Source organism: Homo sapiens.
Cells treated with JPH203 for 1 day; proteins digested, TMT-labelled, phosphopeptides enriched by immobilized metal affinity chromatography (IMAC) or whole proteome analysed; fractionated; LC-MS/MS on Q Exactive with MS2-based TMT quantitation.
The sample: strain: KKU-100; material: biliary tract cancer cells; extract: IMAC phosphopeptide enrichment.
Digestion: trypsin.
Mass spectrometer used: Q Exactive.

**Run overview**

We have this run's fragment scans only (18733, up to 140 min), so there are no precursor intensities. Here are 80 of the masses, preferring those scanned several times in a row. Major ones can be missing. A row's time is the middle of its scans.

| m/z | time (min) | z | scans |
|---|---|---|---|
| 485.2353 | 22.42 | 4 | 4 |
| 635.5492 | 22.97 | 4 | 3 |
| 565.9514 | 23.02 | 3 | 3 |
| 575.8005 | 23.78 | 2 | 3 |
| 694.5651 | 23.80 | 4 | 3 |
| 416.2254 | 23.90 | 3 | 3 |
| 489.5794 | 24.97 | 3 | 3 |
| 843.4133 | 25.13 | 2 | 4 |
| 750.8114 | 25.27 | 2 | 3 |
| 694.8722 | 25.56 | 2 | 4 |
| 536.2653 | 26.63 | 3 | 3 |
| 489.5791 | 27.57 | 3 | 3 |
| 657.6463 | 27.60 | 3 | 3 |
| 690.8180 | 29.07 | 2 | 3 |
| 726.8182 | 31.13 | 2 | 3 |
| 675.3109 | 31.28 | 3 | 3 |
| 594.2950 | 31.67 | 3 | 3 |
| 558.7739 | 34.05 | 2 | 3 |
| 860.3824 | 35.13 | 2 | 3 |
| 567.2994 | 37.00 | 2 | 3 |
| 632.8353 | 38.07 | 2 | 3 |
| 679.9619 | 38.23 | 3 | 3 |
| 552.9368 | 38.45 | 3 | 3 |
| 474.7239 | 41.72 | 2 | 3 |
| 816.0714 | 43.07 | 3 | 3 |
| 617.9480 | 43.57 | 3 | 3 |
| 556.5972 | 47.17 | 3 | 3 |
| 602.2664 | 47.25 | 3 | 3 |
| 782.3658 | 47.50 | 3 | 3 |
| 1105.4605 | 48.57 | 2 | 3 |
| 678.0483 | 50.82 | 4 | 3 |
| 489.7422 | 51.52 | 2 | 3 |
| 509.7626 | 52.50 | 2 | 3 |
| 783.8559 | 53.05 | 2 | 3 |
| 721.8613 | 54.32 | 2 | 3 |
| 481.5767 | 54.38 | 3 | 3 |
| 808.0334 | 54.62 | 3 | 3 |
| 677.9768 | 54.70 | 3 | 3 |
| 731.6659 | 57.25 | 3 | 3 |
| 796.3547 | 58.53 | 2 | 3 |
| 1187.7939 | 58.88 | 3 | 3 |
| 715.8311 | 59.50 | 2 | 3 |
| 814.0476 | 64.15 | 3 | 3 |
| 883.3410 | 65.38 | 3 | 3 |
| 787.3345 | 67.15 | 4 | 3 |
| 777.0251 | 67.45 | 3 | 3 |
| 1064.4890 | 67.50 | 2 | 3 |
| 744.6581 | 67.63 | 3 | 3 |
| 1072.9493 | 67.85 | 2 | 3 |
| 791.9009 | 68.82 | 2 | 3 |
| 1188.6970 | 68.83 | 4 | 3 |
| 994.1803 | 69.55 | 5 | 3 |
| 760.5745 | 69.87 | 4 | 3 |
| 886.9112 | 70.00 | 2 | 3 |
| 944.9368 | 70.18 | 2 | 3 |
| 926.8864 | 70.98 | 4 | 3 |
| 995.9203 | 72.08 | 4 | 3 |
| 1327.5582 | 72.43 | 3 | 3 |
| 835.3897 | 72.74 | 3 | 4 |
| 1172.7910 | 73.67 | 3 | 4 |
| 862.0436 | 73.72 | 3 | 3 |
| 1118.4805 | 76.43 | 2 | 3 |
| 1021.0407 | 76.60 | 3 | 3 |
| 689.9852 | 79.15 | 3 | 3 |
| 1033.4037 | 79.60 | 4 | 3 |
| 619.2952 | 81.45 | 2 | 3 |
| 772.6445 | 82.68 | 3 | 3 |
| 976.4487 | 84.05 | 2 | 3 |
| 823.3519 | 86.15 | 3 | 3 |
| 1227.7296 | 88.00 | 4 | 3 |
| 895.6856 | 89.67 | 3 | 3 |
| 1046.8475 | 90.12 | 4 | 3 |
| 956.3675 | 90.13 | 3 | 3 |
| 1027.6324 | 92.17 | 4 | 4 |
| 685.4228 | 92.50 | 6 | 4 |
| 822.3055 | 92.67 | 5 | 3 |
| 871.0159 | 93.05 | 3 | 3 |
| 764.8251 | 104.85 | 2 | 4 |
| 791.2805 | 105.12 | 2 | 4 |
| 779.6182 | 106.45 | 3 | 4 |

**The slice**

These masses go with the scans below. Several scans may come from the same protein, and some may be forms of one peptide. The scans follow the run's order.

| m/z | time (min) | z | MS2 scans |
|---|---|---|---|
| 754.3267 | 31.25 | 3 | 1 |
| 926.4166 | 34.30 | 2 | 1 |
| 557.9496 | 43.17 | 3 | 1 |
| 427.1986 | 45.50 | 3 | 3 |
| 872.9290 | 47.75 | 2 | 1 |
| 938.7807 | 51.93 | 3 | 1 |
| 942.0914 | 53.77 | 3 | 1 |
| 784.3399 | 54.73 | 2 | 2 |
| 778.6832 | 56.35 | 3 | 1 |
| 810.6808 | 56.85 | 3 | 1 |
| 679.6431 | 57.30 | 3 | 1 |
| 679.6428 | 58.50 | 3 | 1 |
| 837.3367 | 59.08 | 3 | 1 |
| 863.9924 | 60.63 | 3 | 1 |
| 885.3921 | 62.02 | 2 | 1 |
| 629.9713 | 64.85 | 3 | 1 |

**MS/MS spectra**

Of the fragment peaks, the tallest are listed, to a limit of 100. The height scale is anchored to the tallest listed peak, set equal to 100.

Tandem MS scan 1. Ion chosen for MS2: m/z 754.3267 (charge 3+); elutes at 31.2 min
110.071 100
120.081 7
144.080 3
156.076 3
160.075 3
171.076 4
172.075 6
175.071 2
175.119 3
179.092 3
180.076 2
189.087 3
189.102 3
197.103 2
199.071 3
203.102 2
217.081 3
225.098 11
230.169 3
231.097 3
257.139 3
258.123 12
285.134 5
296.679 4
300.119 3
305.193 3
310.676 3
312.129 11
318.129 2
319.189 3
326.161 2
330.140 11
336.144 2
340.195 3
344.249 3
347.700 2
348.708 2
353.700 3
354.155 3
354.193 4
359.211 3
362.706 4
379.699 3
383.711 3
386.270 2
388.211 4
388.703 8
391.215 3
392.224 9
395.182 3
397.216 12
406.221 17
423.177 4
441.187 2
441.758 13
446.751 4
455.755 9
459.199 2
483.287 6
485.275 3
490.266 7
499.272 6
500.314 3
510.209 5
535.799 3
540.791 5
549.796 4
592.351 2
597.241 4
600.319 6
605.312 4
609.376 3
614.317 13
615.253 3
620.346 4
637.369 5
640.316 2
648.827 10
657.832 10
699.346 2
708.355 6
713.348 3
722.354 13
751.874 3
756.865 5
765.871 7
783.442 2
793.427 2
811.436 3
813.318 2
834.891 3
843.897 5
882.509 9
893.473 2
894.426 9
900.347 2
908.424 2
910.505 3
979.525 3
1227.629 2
Assigned peaks: 110.071 is imm. H, 120.081 is imm. F, 171.076 is ST-H2O internal, 175.071 is y2-H2O, 189.087 is ST internal, 197.103 is HS-CO internal, 199.071 is ES-H2O internal, 203.102 is TE-CO internal, 217.081 is ES internal, 225.098 is HS internal, 230.169 is intact tag, 231.097 is TE internal, 257.139 is FH-CO internal, 285.134 is FH internal, 300.119 is STE-H2O internal, 310.676 is b4-NH3^2, 312.129 is y3-H2O, 318.129 is STE internal, 319.189 is b4^2, 330.140 is y3, 353.700 is b5-H2O^2, 354.193 is b5-NH3^2, 362.706 is b5^2, 386.270 is b1, 397.216 is b6-H2O^2, 406.221 is b6^2, 446.751 is b7-H2O^2, 455.755 is b7^2, 459.199 is y4-H2O, 483.287 is b3-NH3, 490.266 is b8-H2O^2, 499.272 is b8^2, 500.314 is b3, 540.791 is b9-H2O^2, 549.796 is b9^2, 605.312 is b10-H2O^2, 609.376 is a4, 614.317 is b10^2, 620.346 is b4-NH3, 637.369 is b4, 648.827 is b11-H2O^2, 657.832 is b11^2, 713.348 is b12-H2O^2, 722.354 is b12^2, 756.865 is b13-H3PO4^2, 783.442 is a6, 793.427 is b6-H2O, 811.436 is b6, 843.897 is b15-H3PO4^2, 882.509 is a7, 893.473 is b7-NH3, 910.505 is b7, 979.525 is b8-H2O, 1227.629 is b10
Likeliest peptide: [TMT6plex]-RGGHSSVSTESES[Phospho]SSFHSS [0.30] / [TMT6plex]-RGGHSSVSTESESSS[Phospho]FHSS [0.30] / [TMT6plex]-RGGHSSVSTESESS[Phospho]SFHSS [0.25] / [TMT6plex]-RGGHSSVSTES[Phospho]ESSSFHSS [0.10]
The site of the modification is ambiguous.
Source protein: C-X-C chemokine receptor type 4 (CXCR4, P61073)

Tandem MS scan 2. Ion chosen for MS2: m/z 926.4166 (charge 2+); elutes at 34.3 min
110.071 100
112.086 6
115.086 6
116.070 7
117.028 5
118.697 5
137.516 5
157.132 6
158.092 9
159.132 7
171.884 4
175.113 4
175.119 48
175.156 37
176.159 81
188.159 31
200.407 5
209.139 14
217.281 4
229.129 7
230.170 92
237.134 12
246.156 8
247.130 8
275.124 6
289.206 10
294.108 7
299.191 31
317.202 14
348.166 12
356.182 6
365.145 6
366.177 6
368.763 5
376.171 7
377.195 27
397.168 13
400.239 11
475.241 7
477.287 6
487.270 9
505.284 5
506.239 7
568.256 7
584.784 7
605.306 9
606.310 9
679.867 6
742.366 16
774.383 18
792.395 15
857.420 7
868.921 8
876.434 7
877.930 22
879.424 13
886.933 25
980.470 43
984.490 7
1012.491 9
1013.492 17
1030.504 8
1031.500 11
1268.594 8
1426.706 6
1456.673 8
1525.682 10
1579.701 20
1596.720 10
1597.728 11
Assigned peaks: 110.071 is imm. H, 112.086 is imm. R-NH3, 158.092 is y1-NH3, 175.119 is y1, 229.129 is y2-NH3, 230.170 is intact tag, 246.156 is y2, 348.166 is HVE-H2O internal, 366.177 is HVE internal, 376.171 is THH internal, 377.195 is y3, 397.168 is b1, 400.239 is b2-H3PO4, 475.241 is THHV internal, 487.270 is b3-H3PO4, 506.239 is y4, 605.306 is y5, 742.366 is y6, 774.383 is b6-H3PO4, 879.424 is y7, 980.470 is y8, 1012.491 is b8-H3PO4
Likeliest peptide: [TMT6plex]-S[Phospho]TSATDTHHVEMAR [0.45] / [TMT6plex]-STSAT[Phospho]DTHHVEMAR [0.20] / [TMT6plex]-ST[Phospho]SATDTHHVEMAR [0.15] / [TMT6plex]-STS[Phospho]ATDTHHVEMAR [0.10]
The site of the modification is ambiguous.
Source protein: Branched-chain alpha-ketoacid dehydrogenase kinase (BCKDK, O14874)

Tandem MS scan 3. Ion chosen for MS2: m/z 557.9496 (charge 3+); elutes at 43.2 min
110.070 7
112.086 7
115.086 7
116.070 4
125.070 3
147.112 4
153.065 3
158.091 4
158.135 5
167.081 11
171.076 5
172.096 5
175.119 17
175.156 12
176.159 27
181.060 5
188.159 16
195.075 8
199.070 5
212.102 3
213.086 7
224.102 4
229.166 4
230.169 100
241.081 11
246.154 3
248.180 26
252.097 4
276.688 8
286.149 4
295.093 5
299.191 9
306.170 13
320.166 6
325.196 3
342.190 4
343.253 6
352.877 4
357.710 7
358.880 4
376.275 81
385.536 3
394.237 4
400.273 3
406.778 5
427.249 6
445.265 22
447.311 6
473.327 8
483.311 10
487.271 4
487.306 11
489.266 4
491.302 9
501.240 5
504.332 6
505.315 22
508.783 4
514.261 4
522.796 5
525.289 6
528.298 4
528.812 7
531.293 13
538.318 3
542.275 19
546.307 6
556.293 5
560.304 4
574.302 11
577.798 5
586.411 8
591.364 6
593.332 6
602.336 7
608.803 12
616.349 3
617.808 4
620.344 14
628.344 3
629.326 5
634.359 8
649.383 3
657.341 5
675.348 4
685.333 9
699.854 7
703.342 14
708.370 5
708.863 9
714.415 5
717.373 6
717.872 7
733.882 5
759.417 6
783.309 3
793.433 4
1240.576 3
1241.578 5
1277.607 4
Assigned peaks: 112.086 is imm. R-NH3, 230.169 is intact tag, 246.154 is y2^2, 376.275 is y1, 427.249 is b2-H3PO4, 445.265 is y5^2, 491.302 is y2, 514.261 is LRED internal, 525.289 is prec-H3PO4^3, 542.275 is b7-H3PO4^2, 556.293 is b3-H3PO4, 574.302 is y7^2, 602.336 is y3-H2O, 620.344 is y3, 629.326 is y8-H2O^2, 685.333 is b4-H3PO4, 759.417 is y4-NH3, 783.309 is b4
Likeliest peptide: [TMT6plex]-S[Phospho]QEELREDK[TMT6plex] [0.99]
Source protein: Afadin (AFDN, P55196)

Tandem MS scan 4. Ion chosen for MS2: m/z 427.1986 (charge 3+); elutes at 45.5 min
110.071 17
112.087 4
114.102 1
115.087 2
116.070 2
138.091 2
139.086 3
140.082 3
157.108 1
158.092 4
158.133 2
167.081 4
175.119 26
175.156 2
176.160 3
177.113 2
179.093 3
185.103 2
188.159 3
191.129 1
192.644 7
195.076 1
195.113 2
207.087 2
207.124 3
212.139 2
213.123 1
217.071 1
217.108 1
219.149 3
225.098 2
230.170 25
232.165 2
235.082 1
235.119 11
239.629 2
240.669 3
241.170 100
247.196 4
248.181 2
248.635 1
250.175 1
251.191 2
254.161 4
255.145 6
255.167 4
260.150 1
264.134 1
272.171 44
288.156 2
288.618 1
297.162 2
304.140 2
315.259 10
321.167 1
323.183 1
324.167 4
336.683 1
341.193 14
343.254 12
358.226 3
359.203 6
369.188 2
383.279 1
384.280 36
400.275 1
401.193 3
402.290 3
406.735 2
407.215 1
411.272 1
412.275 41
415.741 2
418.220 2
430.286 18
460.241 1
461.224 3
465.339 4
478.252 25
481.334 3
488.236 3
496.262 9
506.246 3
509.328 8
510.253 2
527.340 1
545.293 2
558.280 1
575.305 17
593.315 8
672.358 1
Assigned peaks: 110.071 is imm. H, 112.087 is imm. R-NH3, 157.108 is y1-H2O, 158.092 is y1-NH3, 175.119 is y1, 225.098 is y5^3, 230.170 is intact tag, 239.629 is y4-H3PO4^2, 254.161 is y2-H2O, 255.145 is y2-NH3, 272.171 is y2, 288.156 is y5-H3PO4^2, 288.618 is y4^2, 315.259 is a1, 336.683 is y6-H3PO4^2, 341.193 is y3-H3PO4, 343.254 is b1, 412.275 is b2-H3PO4, 478.252 is y4-H3PO4, 509.328 is b3-H3PO4, 510.253 is b2, 575.305 is y5-H3PO4, 672.358 is y6-H3PO4
Likeliest peptide: [TMT6plex]-LS[Phospho]PPHS[Phospho]PR [0.99]
Source protein: Rho guanine nucleotide exchange factor 2 (ARHGEF2, Q92974)

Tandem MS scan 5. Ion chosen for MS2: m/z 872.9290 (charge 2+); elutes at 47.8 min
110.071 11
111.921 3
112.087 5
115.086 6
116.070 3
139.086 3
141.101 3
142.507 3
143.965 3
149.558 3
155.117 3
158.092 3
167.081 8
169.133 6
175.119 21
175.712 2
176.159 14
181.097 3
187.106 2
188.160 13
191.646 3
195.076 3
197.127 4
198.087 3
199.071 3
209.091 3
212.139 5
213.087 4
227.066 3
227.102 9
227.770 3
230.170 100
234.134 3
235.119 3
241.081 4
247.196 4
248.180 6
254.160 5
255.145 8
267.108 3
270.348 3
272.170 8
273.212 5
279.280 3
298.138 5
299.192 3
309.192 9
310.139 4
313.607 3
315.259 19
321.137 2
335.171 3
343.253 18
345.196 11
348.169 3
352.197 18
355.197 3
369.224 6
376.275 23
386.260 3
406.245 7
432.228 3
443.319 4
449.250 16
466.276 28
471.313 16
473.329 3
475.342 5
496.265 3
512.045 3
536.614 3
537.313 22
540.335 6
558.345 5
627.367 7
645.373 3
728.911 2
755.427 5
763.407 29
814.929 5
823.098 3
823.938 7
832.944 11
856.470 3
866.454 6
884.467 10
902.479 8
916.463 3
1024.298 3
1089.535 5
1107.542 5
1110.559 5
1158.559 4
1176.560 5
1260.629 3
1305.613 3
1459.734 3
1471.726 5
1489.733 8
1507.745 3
Assigned peaks: 112.087 is imm. R-NH3, 158.092 is y1-NH3, 175.119 is y1, 230.170 is intact tag, 254.160 is y2-H2O, 255.145 is y2-NH3, 272.170 is y2, 298.138 is PEA internal, 315.259 is a1, 343.253 is b1, 352.197 is y3-NH3, 369.224 is y3, 443.319 is a2, 449.250 is y4-NH3, 466.276 is y4, 471.313 is b2, 537.313 is y5, 540.335 is b3-H2O, 558.345 is b3, 627.367 is b4-H3PO4, 755.427 is b5-H3PO4, 763.407 is y7, 823.938 is prec-H3PO4^2, 884.467 is b6-H3PO4, 1089.535 is y10-H3PO4, 1110.559 is b8-H3PO4, 1176.560 is y11-H3PO4
Likeliest peptide: [TMT6plex]-LQSS[Phospho]QEPEAPPPR [0.65] / [TMT6plex]-LQS[Phospho]SQEPEAPPPR [0.35]
The site of the modification is ambiguous.
Source protein: Melanoma-associated antigen D2 (MAGED2, Q9UNF1)

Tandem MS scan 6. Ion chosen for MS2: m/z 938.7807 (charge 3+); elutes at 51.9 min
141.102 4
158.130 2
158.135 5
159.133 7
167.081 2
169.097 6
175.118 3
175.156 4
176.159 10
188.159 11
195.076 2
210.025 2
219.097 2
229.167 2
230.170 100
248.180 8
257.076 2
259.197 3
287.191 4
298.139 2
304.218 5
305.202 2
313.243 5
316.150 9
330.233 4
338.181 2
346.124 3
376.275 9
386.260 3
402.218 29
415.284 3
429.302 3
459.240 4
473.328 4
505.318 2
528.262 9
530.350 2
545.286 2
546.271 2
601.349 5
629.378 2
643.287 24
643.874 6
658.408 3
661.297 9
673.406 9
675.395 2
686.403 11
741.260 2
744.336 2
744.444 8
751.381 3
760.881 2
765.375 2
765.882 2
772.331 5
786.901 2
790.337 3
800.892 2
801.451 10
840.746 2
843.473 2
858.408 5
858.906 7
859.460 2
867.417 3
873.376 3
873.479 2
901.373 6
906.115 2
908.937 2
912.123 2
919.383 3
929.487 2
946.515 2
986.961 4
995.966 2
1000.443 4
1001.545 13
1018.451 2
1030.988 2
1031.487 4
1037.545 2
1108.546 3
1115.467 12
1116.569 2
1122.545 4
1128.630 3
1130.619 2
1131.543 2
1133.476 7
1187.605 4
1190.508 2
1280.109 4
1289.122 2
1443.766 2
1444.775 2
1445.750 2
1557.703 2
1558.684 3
Assigned peaks: 219.097 is y2, 230.170 is intact tag, 259.197 is a1, 287.191 is b1, 298.139 is y3-H2O, 316.150 is y3, 402.218 is b2, 459.240 is b3, 528.262 is b4-H3PO4, 601.349 is DGK[TMT6plex]A internal, 629.378 is VDGK[TMT6plex] internal, 643.287 is b5-H3PO4, 673.406 is y4, 741.260 is b5, 744.444 is y5, 765.375 is b11-H3PO4^2, 765.882 is b11-H3PO4^2+i, 772.331 is b6-H3PO4, 800.892 is b12-H3PO4^2, 801.451 is y12^2, 858.408 is b13-H3PO4^2, 858.906 is b13-H3PO4^2+i, 873.479 is y6, 901.373 is b7-H3PO4, 906.115 is prec-H3PO4^3, 986.961 is b16-H3PO4^2, 1000.443 is b8-H3PO4, 1001.545 is y8, 1037.545 is y16^2, 1115.467 is b9-H3PO4, 1116.569 is y9, 1187.605 is y10
Likeliest peptide: [TMT6plex]-GDGS[Phospho]DEEVDGK[TMT6plex]ADGAEAK[TMT6plex]PAE [0.99]
Source protein: Myosin-9 (MYH9, P35579)

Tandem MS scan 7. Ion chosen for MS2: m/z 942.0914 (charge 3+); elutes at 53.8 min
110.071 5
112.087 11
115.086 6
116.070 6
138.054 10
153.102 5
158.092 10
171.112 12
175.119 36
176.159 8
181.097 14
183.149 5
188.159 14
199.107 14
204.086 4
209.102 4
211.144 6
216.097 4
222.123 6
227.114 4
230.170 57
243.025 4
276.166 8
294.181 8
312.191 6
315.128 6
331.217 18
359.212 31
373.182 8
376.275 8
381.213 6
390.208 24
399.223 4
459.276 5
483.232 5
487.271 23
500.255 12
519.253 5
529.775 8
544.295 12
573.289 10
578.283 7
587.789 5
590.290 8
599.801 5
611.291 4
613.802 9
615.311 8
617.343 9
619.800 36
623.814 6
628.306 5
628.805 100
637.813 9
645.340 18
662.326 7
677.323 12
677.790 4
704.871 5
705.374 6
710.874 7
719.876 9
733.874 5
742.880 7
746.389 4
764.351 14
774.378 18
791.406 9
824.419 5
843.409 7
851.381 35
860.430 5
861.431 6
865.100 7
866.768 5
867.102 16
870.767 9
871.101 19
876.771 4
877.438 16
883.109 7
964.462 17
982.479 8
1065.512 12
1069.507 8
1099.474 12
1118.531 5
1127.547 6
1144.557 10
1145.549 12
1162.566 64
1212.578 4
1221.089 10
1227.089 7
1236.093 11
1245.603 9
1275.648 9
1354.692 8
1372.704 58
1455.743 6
Assigned peaks: 112.087 is imm. R-NH3, 158.092 is y1-NH3, 171.112 is PT-CO internal, 175.119 is y1, 181.097 is PT-H2O internal, 183.149 is PL-CO internal, 199.107 is PT internal, 211.144 is PL internal, 216.097 is NT internal, 230.170 is intact tag, 276.166 is y2, 294.181 is LPT-H2O internal, 312.191 is LPT internal, 315.128 is AEN internal, 331.217 is a1, 359.212 is b1, 373.182 is y3-NH3, 390.208 is y3, 399.223 is PTIS internal, 459.276 is a2, 487.271 is b2, 500.255 is b7-H3PO4^2, 519.253 is y4, 544.295 is b3, 573.289 is PTISSS internal, 590.290 is y5, 617.343 is a4, 628.306 is b4-NH3, 645.340 is b4, 677.323 is y6, 677.790 is b10-H3PO4^2, 746.389 is a5, 764.351 is y7, 774.378 is b5, 843.409 is b6-H3PO4, 851.381 is y8, 964.462 is y9, 1065.512 is y10, 1144.557 is y11-H2O, 1145.549 is y11-NH3, 1162.566 is y11, 1275.648 is y12, 1354.692 is y13-H2O, 1372.704 is y13, 1455.743 is y14-H3PO4
Likeliest peptide: [TMT6plex]-EQGTES[Phospho]RSST[Phospho]PLPTISSSAENTR [0.75] / [TMT6plex]-EQGTES[Phospho]RSS[Phospho]TPLPTISSSAENTR [0.10] / [TMT6plex]-EQGTES[Phospho]RS[Phospho]STPLPTISSSAENTR [0.05]
The site of the modification is ambiguous.
Source protein: Lamina-associated polypeptide 2, isoforms beta/gamma (TMPO, P42167)

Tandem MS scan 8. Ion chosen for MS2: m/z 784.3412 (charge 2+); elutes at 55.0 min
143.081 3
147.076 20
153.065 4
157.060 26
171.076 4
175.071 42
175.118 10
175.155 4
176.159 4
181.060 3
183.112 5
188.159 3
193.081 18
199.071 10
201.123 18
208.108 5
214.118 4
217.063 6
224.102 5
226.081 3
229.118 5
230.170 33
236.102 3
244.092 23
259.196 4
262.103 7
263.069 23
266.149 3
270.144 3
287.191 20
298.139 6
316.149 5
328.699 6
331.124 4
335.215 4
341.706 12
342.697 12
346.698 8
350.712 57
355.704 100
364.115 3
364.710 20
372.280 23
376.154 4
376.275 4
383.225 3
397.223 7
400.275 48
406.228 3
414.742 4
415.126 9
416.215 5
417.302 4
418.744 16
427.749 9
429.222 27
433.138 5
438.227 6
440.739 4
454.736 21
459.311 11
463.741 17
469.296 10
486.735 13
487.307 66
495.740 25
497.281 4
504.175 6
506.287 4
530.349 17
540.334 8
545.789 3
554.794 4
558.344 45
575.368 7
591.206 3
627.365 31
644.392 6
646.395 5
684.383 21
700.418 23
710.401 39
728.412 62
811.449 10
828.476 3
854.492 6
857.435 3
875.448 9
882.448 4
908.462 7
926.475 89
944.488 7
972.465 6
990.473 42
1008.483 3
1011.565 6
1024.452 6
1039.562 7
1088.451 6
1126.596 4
Assigned peaks: 175.071 is y2-H2O, 193.081 is y2, 230.170 is intact tag, 259.196 is a1, 262.103 is y3-H2O, 287.191 is b1, 298.139 is DLS-H2O internal, 316.149 is DLS internal, 364.115 is TM[Oxidation]D internal, 372.280 is a2, 376.154 is M[Oxidation]DL internal, 400.275 is b2, 459.311 is a3, 469.296 is b3-H2O, 487.307 is b3, 530.349 is a4, 540.334 is b4-H2O, 558.344 is b4, 627.365 is b5-H3PO4, 728.412 is b6-H3PO4, 875.448 is b7-H3PO4, 990.473 is b8-H3PO4, 1024.452 is b8-CH4SO, 1088.451 is b8
Likeliest peptide: [TMT6plex]-GLSAS[Phospho]TM[Oxidation]DLSSSS [0.80] / [TMT6plex]-GLSAST[Phospho]M[Oxidation]DLSSSS [0.20]
The site of the modification is ambiguous.
Source protein: Kinesin light chain 4 (KLC4, Q9NSK0)

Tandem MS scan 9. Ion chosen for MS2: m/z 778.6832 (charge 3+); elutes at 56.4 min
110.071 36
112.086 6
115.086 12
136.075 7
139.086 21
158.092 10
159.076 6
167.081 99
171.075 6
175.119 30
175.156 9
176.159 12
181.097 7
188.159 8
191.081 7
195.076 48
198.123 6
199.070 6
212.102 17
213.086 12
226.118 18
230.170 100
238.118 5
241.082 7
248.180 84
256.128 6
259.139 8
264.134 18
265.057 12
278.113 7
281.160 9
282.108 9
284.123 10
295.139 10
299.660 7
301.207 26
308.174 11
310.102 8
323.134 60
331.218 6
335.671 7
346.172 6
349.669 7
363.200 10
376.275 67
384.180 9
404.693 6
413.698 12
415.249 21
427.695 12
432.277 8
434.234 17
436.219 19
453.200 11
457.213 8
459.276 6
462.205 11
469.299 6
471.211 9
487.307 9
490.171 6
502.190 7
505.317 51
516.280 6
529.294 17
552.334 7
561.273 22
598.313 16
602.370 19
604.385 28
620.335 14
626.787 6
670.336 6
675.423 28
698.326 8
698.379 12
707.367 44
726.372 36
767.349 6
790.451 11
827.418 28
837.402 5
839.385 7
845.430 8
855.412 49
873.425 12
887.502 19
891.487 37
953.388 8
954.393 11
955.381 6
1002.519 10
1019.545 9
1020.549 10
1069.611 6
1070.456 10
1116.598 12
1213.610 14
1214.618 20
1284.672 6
Assigned peaks: 112.086 is imm. R-NH3, 158.092 is y1-NH3, 175.119 is y1, 230.170 is intact tag, 259.139 is y2-NH3, 301.207 is b1, 346.172 is y3-NH3, 363.200 is y3, 415.249 is b2, 434.234 is y4, 490.171 is PS[Phospho]PQ internal, 516.280 is y5-NH3, 529.294 is b3, 598.313 is b4-H3PO4, 620.335 is y6, 707.367 is y7, 726.372 is b5-H3PO4, 855.412 is b6-H3PO4, 891.487 is y9, 953.388 is b6, 954.393 is b6+i, 1002.519 is y10-NH3, 1019.545 is y10, 1020.549 is y10+i, 1116.598 is y11
Likeliest peptide: [TMT6plex]-ANNS[Phospho]QEPS[Phospho]PQLASSVASTR isolated at M+1 [0.99]
Source protein: PDZ and LIM domain protein 5 (PDLIM5, Q96HC4)

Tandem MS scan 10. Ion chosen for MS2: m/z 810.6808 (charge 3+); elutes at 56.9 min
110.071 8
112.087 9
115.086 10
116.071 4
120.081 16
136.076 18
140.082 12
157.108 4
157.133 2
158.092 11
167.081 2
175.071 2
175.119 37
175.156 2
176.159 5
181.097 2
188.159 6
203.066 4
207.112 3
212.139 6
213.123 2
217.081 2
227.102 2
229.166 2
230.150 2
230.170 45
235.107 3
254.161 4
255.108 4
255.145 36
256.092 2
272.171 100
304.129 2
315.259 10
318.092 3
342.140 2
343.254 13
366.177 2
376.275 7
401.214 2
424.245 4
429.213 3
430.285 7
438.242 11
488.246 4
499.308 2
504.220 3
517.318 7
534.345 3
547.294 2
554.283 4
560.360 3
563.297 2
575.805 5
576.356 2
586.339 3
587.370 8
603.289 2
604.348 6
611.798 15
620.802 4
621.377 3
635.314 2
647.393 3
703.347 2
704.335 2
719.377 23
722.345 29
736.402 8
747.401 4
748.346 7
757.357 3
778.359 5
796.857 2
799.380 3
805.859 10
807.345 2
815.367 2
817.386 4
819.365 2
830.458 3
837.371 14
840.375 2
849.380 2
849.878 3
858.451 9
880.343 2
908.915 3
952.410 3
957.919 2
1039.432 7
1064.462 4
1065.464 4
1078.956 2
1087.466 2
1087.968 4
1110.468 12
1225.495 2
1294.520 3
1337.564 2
Assigned peaks: 112.087 is imm. R-NH3, 120.081 is imm. F, 136.076 is imm. Y, 157.108 is y1-H2O, 158.092 is y1-NH3, 175.071 is SS internal, 175.119 is y1, 203.066 is SD internal, 207.112 is SF-CO internal, 217.081 is SE internal, 227.102 is EP internal, 230.170 is intact tag, 235.107 is SF internal, 254.161 is y2-H2O, 255.145 is y2-NH3, 272.171 is y2, 315.259 is a1, 318.092 is SDD internal, 343.254 is b1, 401.214 is y3, 430.285 is b2, 438.242 is b6^2, 488.246 is y4, 499.308 is b3-H2O, 517.318 is b3, 554.283 is b8-H3PO4^2, 576.356 is a4, 586.339 is b4-H2O, 604.348 is b4, 611.798 is b9-H3PO4^2, 635.314 is y5, 704.335 is y6-H2O, 719.377 is b5, 722.345 is y6, 748.346 is b12-H3PO4^2, 805.859 is b13-H3PO4^2, 807.345 is y14-H3PO4^2, 819.365 is y7-H2O, 837.371 is y7, 849.380 is b14-H3PO4^2, 849.878 is b14-H3PO4^2+i, 858.451 is b6-NH3, 1039.432 is y9, 1110.468 is y10, 1225.495 is y11, 1294.520 is y12-H3PO4
Likeliest peptide: [TMT6plex]-LSSSDRYS[Phospho]DASDDSFSEPR [0.99]
Source protein: CTP synthase 2 (CTPS2, Q9NRF8)

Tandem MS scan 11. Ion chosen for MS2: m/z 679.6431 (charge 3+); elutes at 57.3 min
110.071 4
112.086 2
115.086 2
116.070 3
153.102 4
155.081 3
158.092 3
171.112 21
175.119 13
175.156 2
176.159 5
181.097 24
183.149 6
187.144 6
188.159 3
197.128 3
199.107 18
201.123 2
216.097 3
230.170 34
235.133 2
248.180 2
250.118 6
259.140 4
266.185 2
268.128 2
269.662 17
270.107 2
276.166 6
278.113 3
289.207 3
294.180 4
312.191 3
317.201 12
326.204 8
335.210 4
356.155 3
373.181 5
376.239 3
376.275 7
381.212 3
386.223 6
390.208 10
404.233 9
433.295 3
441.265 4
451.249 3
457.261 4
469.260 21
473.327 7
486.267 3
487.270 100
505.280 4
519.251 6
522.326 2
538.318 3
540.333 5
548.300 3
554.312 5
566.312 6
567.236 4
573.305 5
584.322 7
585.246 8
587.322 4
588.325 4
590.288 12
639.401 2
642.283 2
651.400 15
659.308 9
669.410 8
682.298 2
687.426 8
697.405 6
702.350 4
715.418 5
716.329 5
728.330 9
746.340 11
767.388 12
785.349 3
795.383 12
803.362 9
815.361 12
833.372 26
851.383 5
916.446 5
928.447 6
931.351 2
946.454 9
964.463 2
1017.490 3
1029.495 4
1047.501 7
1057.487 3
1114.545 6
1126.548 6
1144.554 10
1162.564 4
Assigned peaks: 112.086 is imm. R-NH3, 158.092 is y1-NH3, 171.112 is PT-CO internal, 175.119 is y1, 181.097 is PT-H2O internal, 199.107 is PT internal, 201.123 is IS internal, 216.097 is NT internal, 230.170 is intact tag, 259.140 is y2-NH3, 276.166 is y2, 289.207 is a1, 294.180 is LPT-H2O internal, 312.191 is LPT internal, 317.201 is b1, 373.181 is y3-NH3, 376.239 is a2, 386.223 is b2-H2O, 390.208 is y3, 404.233 is b2, 487.270 is b3-H3PO4, 519.251 is y4, 522.326 is PLPTI internal, 567.236 is b3-H2O, 584.322 is b4-H3PO4, 585.246 is b3, 590.288 is y5, 659.308 is y6-H3PO4, 682.298 is b4, 697.405 is b5-H3PO4, 746.340 is y7-H3PO4, 767.388 is a5, 795.383 is b5, 833.372 is y8-H3PO4, 931.351 is y8, 946.454 is y9-H3PO4, 1047.501 is y10-H3PO4, 1144.554 is y11-H3PO4
Likeliest peptide: [TMT6plex]-SST[Phospho]PLPTISSS[Phospho]AENTR [0.80] / [TMT6plex]-SST[Phospho]PLPTISS[Phospho]SAENTR [0.10] / [TMT6plex]-SS[Phospho]TPLPTISSS[Phospho]AENTR [0.05]
The site of the modification is ambiguous.
Source protein: Lamina-associated polypeptide 2, isoforms beta/gamma (TMPO, P42167)

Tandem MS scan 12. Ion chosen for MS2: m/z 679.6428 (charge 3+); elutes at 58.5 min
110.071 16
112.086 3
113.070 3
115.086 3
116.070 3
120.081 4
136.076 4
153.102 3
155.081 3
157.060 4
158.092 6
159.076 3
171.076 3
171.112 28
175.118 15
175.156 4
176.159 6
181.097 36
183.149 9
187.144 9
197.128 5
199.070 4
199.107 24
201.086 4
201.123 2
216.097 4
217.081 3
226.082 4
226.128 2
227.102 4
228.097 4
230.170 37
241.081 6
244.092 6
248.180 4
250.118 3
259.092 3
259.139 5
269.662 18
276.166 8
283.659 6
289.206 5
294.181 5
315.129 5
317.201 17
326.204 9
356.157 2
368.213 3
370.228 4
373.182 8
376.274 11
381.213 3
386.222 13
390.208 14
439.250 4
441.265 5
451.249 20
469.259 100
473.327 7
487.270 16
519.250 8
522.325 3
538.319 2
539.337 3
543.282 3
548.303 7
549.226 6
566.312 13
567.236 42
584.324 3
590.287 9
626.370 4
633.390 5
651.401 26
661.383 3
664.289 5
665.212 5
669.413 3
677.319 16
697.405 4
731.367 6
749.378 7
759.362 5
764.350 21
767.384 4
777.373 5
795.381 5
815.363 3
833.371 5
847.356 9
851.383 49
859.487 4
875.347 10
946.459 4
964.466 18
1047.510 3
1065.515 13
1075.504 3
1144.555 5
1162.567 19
Assigned peaks: 112.086 is imm. R-NH3, 158.092 is y1-NH3, 175.118 is y1, 230.170 is intact tag, 259.139 is y2-NH3, 276.166 is y2, 289.206 is a1, 315.129 is AEN internal, 317.201 is b1, 373.182 is y3-NH3, 386.222 is b2-H3PO4, 390.208 is y3, 519.250 is y4, 522.325 is PLPTI internal, 567.236 is b3-H3PO4, 590.287 is y5, 664.289 is b4-H3PO4, 665.212 is b3, 677.319 is y6, 764.350 is y7, 833.371 is y8-H2O, 847.356 is a5, 851.383 is y8, 875.347 is b5, 946.459 is y9-H2O, 964.466 is y9, 1047.510 is y10-H2O, 1065.515 is y10, 1144.555 is y11-H2O, 1162.567 is y11
Likeliest peptide: [TMT6plex]-SS[Phospho]T[Phospho]PLPTISSSAENTR [0.85] / [TMT6plex]-SS[Phospho]TPLPT[Phospho]ISSSAENTR [0.10]
The site of the modification is ambiguous.
Source protein: Lamina-associated polypeptide 2, isoforms beta/gamma (TMPO, P42167)

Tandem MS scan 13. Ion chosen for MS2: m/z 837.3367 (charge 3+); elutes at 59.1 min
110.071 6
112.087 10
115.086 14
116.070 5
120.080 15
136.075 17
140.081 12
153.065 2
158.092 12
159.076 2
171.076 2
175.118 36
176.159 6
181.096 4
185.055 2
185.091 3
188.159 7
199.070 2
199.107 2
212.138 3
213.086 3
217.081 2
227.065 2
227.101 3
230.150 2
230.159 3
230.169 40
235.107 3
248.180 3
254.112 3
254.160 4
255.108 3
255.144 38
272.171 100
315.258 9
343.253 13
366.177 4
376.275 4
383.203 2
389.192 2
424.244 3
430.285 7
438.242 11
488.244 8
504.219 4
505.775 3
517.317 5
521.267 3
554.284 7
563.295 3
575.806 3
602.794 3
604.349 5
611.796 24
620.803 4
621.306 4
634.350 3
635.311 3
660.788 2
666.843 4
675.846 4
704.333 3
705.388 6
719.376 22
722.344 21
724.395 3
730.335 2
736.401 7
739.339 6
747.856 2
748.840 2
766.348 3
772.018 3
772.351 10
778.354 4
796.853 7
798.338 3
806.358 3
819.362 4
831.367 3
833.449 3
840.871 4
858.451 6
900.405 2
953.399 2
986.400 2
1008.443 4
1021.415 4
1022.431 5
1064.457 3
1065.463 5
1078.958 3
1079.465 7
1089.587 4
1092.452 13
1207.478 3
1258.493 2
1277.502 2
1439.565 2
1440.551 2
Compared with scan 10, this peptide measures about 79.97 Da heavier. The peaks in common include scan 10's b4, b5, b6^2, y1, y2, y4, y5 and y6.
Assigned peaks: 112.087 is imm. R-NH3, 120.080 is imm. F, 136.075 is imm. Y, 158.092 is y1-NH3, 175.118 is y1, 199.070 is SE-H2O internal, 199.107 is EP-CO internal, 217.081 is SE internal, 227.101 is EP internal, 230.169 is intact tag, 235.107 is SF internal, 254.160 is y2-H2O, 255.144 is y2-NH3, 272.171 is y2, 315.258 is a1, 343.253 is b1, 383.203 is y3-H2O, 430.285 is b2, 438.242 is b6^2, 488.244 is y4, 517.317 is b3, 554.284 is b8-H3PO4^2, 604.349 is b4, 611.796 is b9-H3PO4^2, 635.311 is y5, 660.788 is b9^2, 704.333 is y6-H2O, 719.376 is b5, 722.344 is y6, 819.362 is y7-H2O, 858.451 is b6-NH3, 1021.415 is y9-H3PO4, 1092.452 is y10-H3PO4, 1207.478 is y11-H3PO4
Likeliest peptide: [TMT6plex]-LSSSDRYS[Phospho]DAS[Phospho]DDSFSEPR [0.90] / [TMT6plex]-LSSSDRYS[Phospho]DASDDS[Phospho]FSEPR [0.10]
The site of the modification is ambiguous.
Source protein: CTP synthase 2 (CTPS2, Q9NRF8)

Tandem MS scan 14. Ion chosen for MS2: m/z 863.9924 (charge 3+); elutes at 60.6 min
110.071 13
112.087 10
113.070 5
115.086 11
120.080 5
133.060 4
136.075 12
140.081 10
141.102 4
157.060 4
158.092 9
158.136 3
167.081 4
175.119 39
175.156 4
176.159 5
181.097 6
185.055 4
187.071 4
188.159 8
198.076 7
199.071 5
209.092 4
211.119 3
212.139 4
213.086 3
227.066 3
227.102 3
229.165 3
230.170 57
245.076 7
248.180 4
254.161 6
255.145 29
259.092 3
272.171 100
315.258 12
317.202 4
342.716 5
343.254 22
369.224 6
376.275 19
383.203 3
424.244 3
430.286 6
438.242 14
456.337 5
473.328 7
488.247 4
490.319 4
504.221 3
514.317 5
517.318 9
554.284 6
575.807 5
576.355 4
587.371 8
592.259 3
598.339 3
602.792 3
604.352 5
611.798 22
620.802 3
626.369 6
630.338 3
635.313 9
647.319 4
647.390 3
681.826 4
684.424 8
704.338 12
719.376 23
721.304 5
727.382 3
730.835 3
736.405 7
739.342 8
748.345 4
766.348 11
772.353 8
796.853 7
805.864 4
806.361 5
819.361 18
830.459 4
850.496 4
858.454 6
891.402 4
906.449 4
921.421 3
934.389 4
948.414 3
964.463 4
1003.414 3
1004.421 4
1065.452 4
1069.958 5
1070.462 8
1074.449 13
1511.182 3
Compared with scan 13, this peptide measures about 79.97 Da heavier. Recurring here: that scan's b3, b4, b5, b6^2, y1, y2, y4 and y5.
Assigned peaks: 112.087 is imm. R-NH3, 120.080 is imm. F, 136.075 is imm. Y, 158.092 is y1-NH3, 175.119 is y1, 187.071 is DA internal, 209.092 is EP-H2O internal, 227.102 is EP internal, 230.170 is intact tag, 254.161 is y2-H2O, 255.145 is y2-NH3, 272.171 is y2, 315.258 is a1, 343.254 is b1, 383.203 is y3-H2O, 430.286 is b2, 438.242 is b6^2, 488.247 is y4, 517.318 is b3, 554.284 is b8-H3PO4^2, 576.355 is a4, 604.352 is b4, 611.798 is b9-H3PO4^2, 635.313 is y5, 647.319 is b10-H3PO4^2, 704.338 is y6-H3PO4, 719.376 is b5, 819.361 is y7-H3PO4, 858.454 is b6-NH3, 934.389 is y8-H3PO4
Likeliest peptide: [TMT6plex]-LSSSDRYS[Phospho]DAS[Phospho]DDS[Phospho]FSEPR [0.99]
Source protein: CTP synthase 2 (CTPS2, Q9NRF8)

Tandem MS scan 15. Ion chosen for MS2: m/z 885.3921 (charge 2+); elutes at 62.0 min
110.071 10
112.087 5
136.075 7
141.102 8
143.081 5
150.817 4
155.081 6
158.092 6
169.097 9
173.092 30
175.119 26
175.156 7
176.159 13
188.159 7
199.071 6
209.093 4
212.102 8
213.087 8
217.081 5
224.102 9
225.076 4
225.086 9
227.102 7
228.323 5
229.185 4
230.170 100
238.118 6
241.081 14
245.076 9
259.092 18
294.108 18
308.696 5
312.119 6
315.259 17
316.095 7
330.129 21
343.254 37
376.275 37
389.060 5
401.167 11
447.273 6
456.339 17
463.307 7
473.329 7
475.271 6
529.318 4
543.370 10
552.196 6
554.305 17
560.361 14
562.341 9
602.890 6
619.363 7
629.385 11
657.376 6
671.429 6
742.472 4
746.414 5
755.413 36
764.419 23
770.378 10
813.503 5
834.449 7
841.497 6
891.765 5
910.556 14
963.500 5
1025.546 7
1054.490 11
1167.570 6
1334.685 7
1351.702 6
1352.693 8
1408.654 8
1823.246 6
Assigned peaks: 112.087 is imm. R-NH3, 158.092 is y1-NH3, 175.119 is y1, 230.170 is intact tag, 315.259 is a1, 343.254 is b1, 456.339 is b2, 543.370 is b3, 671.429 is b4, 841.497 is b6-H3PO4
Likeliest peptide: [TMT6plex]-ILSQST[Phospho]DS[Phospho]LNM[Oxidation]R [0.50] / [TMT6plex]-ILSQS[Phospho]TDS[Phospho]LNM[Oxidation]R [0.45]
The site of the modification is ambiguous.
Source protein: Rho guanine nucleotide exchange factor 2 (ARHGEF2, Q92974)

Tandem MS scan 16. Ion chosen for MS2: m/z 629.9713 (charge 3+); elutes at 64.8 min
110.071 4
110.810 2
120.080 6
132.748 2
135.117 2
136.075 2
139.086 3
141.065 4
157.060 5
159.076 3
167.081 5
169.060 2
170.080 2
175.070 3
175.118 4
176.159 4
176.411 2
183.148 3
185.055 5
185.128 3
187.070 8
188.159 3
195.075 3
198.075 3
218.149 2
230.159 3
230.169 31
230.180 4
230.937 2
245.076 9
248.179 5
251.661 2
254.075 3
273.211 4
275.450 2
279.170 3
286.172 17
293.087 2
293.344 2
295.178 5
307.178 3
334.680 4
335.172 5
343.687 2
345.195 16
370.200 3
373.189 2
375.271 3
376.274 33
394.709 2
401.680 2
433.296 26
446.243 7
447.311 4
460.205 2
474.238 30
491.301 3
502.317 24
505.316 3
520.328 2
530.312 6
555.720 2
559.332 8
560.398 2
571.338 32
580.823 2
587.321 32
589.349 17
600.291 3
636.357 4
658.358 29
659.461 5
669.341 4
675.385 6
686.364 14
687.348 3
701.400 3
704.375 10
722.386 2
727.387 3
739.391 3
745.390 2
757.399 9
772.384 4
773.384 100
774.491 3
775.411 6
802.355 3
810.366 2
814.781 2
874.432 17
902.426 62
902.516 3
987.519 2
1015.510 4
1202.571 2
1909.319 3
Assigned peaks: 159.076 is AD-CO internal, 185.128 is LA internal, 187.070 is AD internal, 230.169 is intact tag, 245.076 is DE internal, 251.661 is y3-H3PO4^2, 295.178 is y4-H3PO4^2, 345.195 is b1, 376.274 is y1, 401.680 is y5^2, 433.296 is y2, 446.243 is a2, 474.238 is b2, 502.317 is y3-H3PO4, 559.332 is a3, 587.321 is b3, 589.349 is y4-H3PO4, 600.291 is y3, 658.358 is b4, 704.375 is y5-H3PO4, 745.390 is a5, 773.384 is b5, 775.411 is y6-H3PO4, 802.355 is y5, 874.432 is a6, 902.426 is b6, 987.519 is a7, 1015.510 is b7
Likeliest peptide: [TMT6plex]-DELADEIAN[Deamidated]SS[Phospho]GK[TMT6plex] [0.90]
Source protein: Myosin-9 (MYH9, P35579)

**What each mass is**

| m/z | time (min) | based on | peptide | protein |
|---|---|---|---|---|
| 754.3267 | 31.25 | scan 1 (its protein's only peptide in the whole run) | [TMT6plex]-RGGHSSVSTESES[Phospho]SSFHSS (site uncertain) | CXCR4 (rests on one peptide) |
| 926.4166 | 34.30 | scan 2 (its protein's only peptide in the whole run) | [TMT6plex]-S[Phospho]TSATDTHHVEMAR (site uncertain) | BCKDK (rests on one peptide) |
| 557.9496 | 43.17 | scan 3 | [TMT6plex]-S[Phospho]QEELREDK[TMT6plex] | AFDN |
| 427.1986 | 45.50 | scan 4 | [TMT6plex]-LS[Phospho]PPHS[Phospho]PR | ARHGEF2 |
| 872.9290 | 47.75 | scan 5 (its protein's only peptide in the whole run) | [TMT6plex]-LQSS[Phospho]QEPEAPPPR (site uncertain) | MAGED2 (rests on one peptide) |
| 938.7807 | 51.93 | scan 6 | [TMT6plex]-GDGS[Phospho]DEEVDGK[TMT6plex]ADGAEAK[TMT6plex]PAE | MYH9 |
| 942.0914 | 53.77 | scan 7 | [TMT6plex]-EQGTES[Phospho]RSST[Phospho]PLPTISSSAENTR (site uncertain) | TMPO |
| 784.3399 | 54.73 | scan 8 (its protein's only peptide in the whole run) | [TMT6plex]-GLSAS[Phospho]TM[Oxidation]DLSSSS (site uncertain) | KLC4 (rests on one peptide) |
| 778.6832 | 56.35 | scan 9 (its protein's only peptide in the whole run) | [TMT6plex]-ANNS[Phospho]QEPS[Phospho]PQLASSVASTR isolated at M+1 | PDLIM5 (rests on one peptide) |
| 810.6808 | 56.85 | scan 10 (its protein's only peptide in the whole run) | [TMT6plex]-LSSSDRYS[Phospho]DASDDSFSEPR | CTPS2 (rests on one peptide) |
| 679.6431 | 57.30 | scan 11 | [TMT6plex]-SST[Phospho]PLPTISSS[Phospho]AENTR (site uncertain) | TMPO |
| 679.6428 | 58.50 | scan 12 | [TMT6plex]-SS[Phospho]T[Phospho]PLPTISSSAENTR (site uncertain) | TMPO |
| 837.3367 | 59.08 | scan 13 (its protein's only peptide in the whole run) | [TMT6plex]-LSSSDRYS[Phospho]DAS[Phospho]DDSFSEPR (site uncertain) | CTPS2 (rests on one peptide) |
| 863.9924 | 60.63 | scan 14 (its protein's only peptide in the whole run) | [TMT6plex]-LSSSDRYS[Phospho]DAS[Phospho]DDS[Phospho]FSEPR | CTPS2 (rests on one peptide) |
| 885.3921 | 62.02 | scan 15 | [TMT6plex]-ILSQST[Phospho]DS[Phospho]LNM[Oxidation]R (site uncertain) | ARHGEF2 |
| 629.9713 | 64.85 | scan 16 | [TMT6plex]-DELADEIAN[Deamidated]SS[Phospho]GK[TMT6plex] | MYH9 |

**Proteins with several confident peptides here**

- Scans 4 and 15: 2 peptides of Rho guanine nucleotide exchange factor 2 (ARHGEF2, Q92974). These scans cover residues 170-181 and 955-962 of its 986 residues.
- Scans 6 and 16: 2 peptides of Myosin-9 (MYH9, P35579). These scans cover residues 1704-1716 and 1940-1960 of its 1960 residues.
- Scans 7, 11 and 12: 2 peptides of Lamina-associated polypeptide 2, isoforms beta/gamma (TMPO, P42167). These scans cover residues 151-173 of its 454 residues.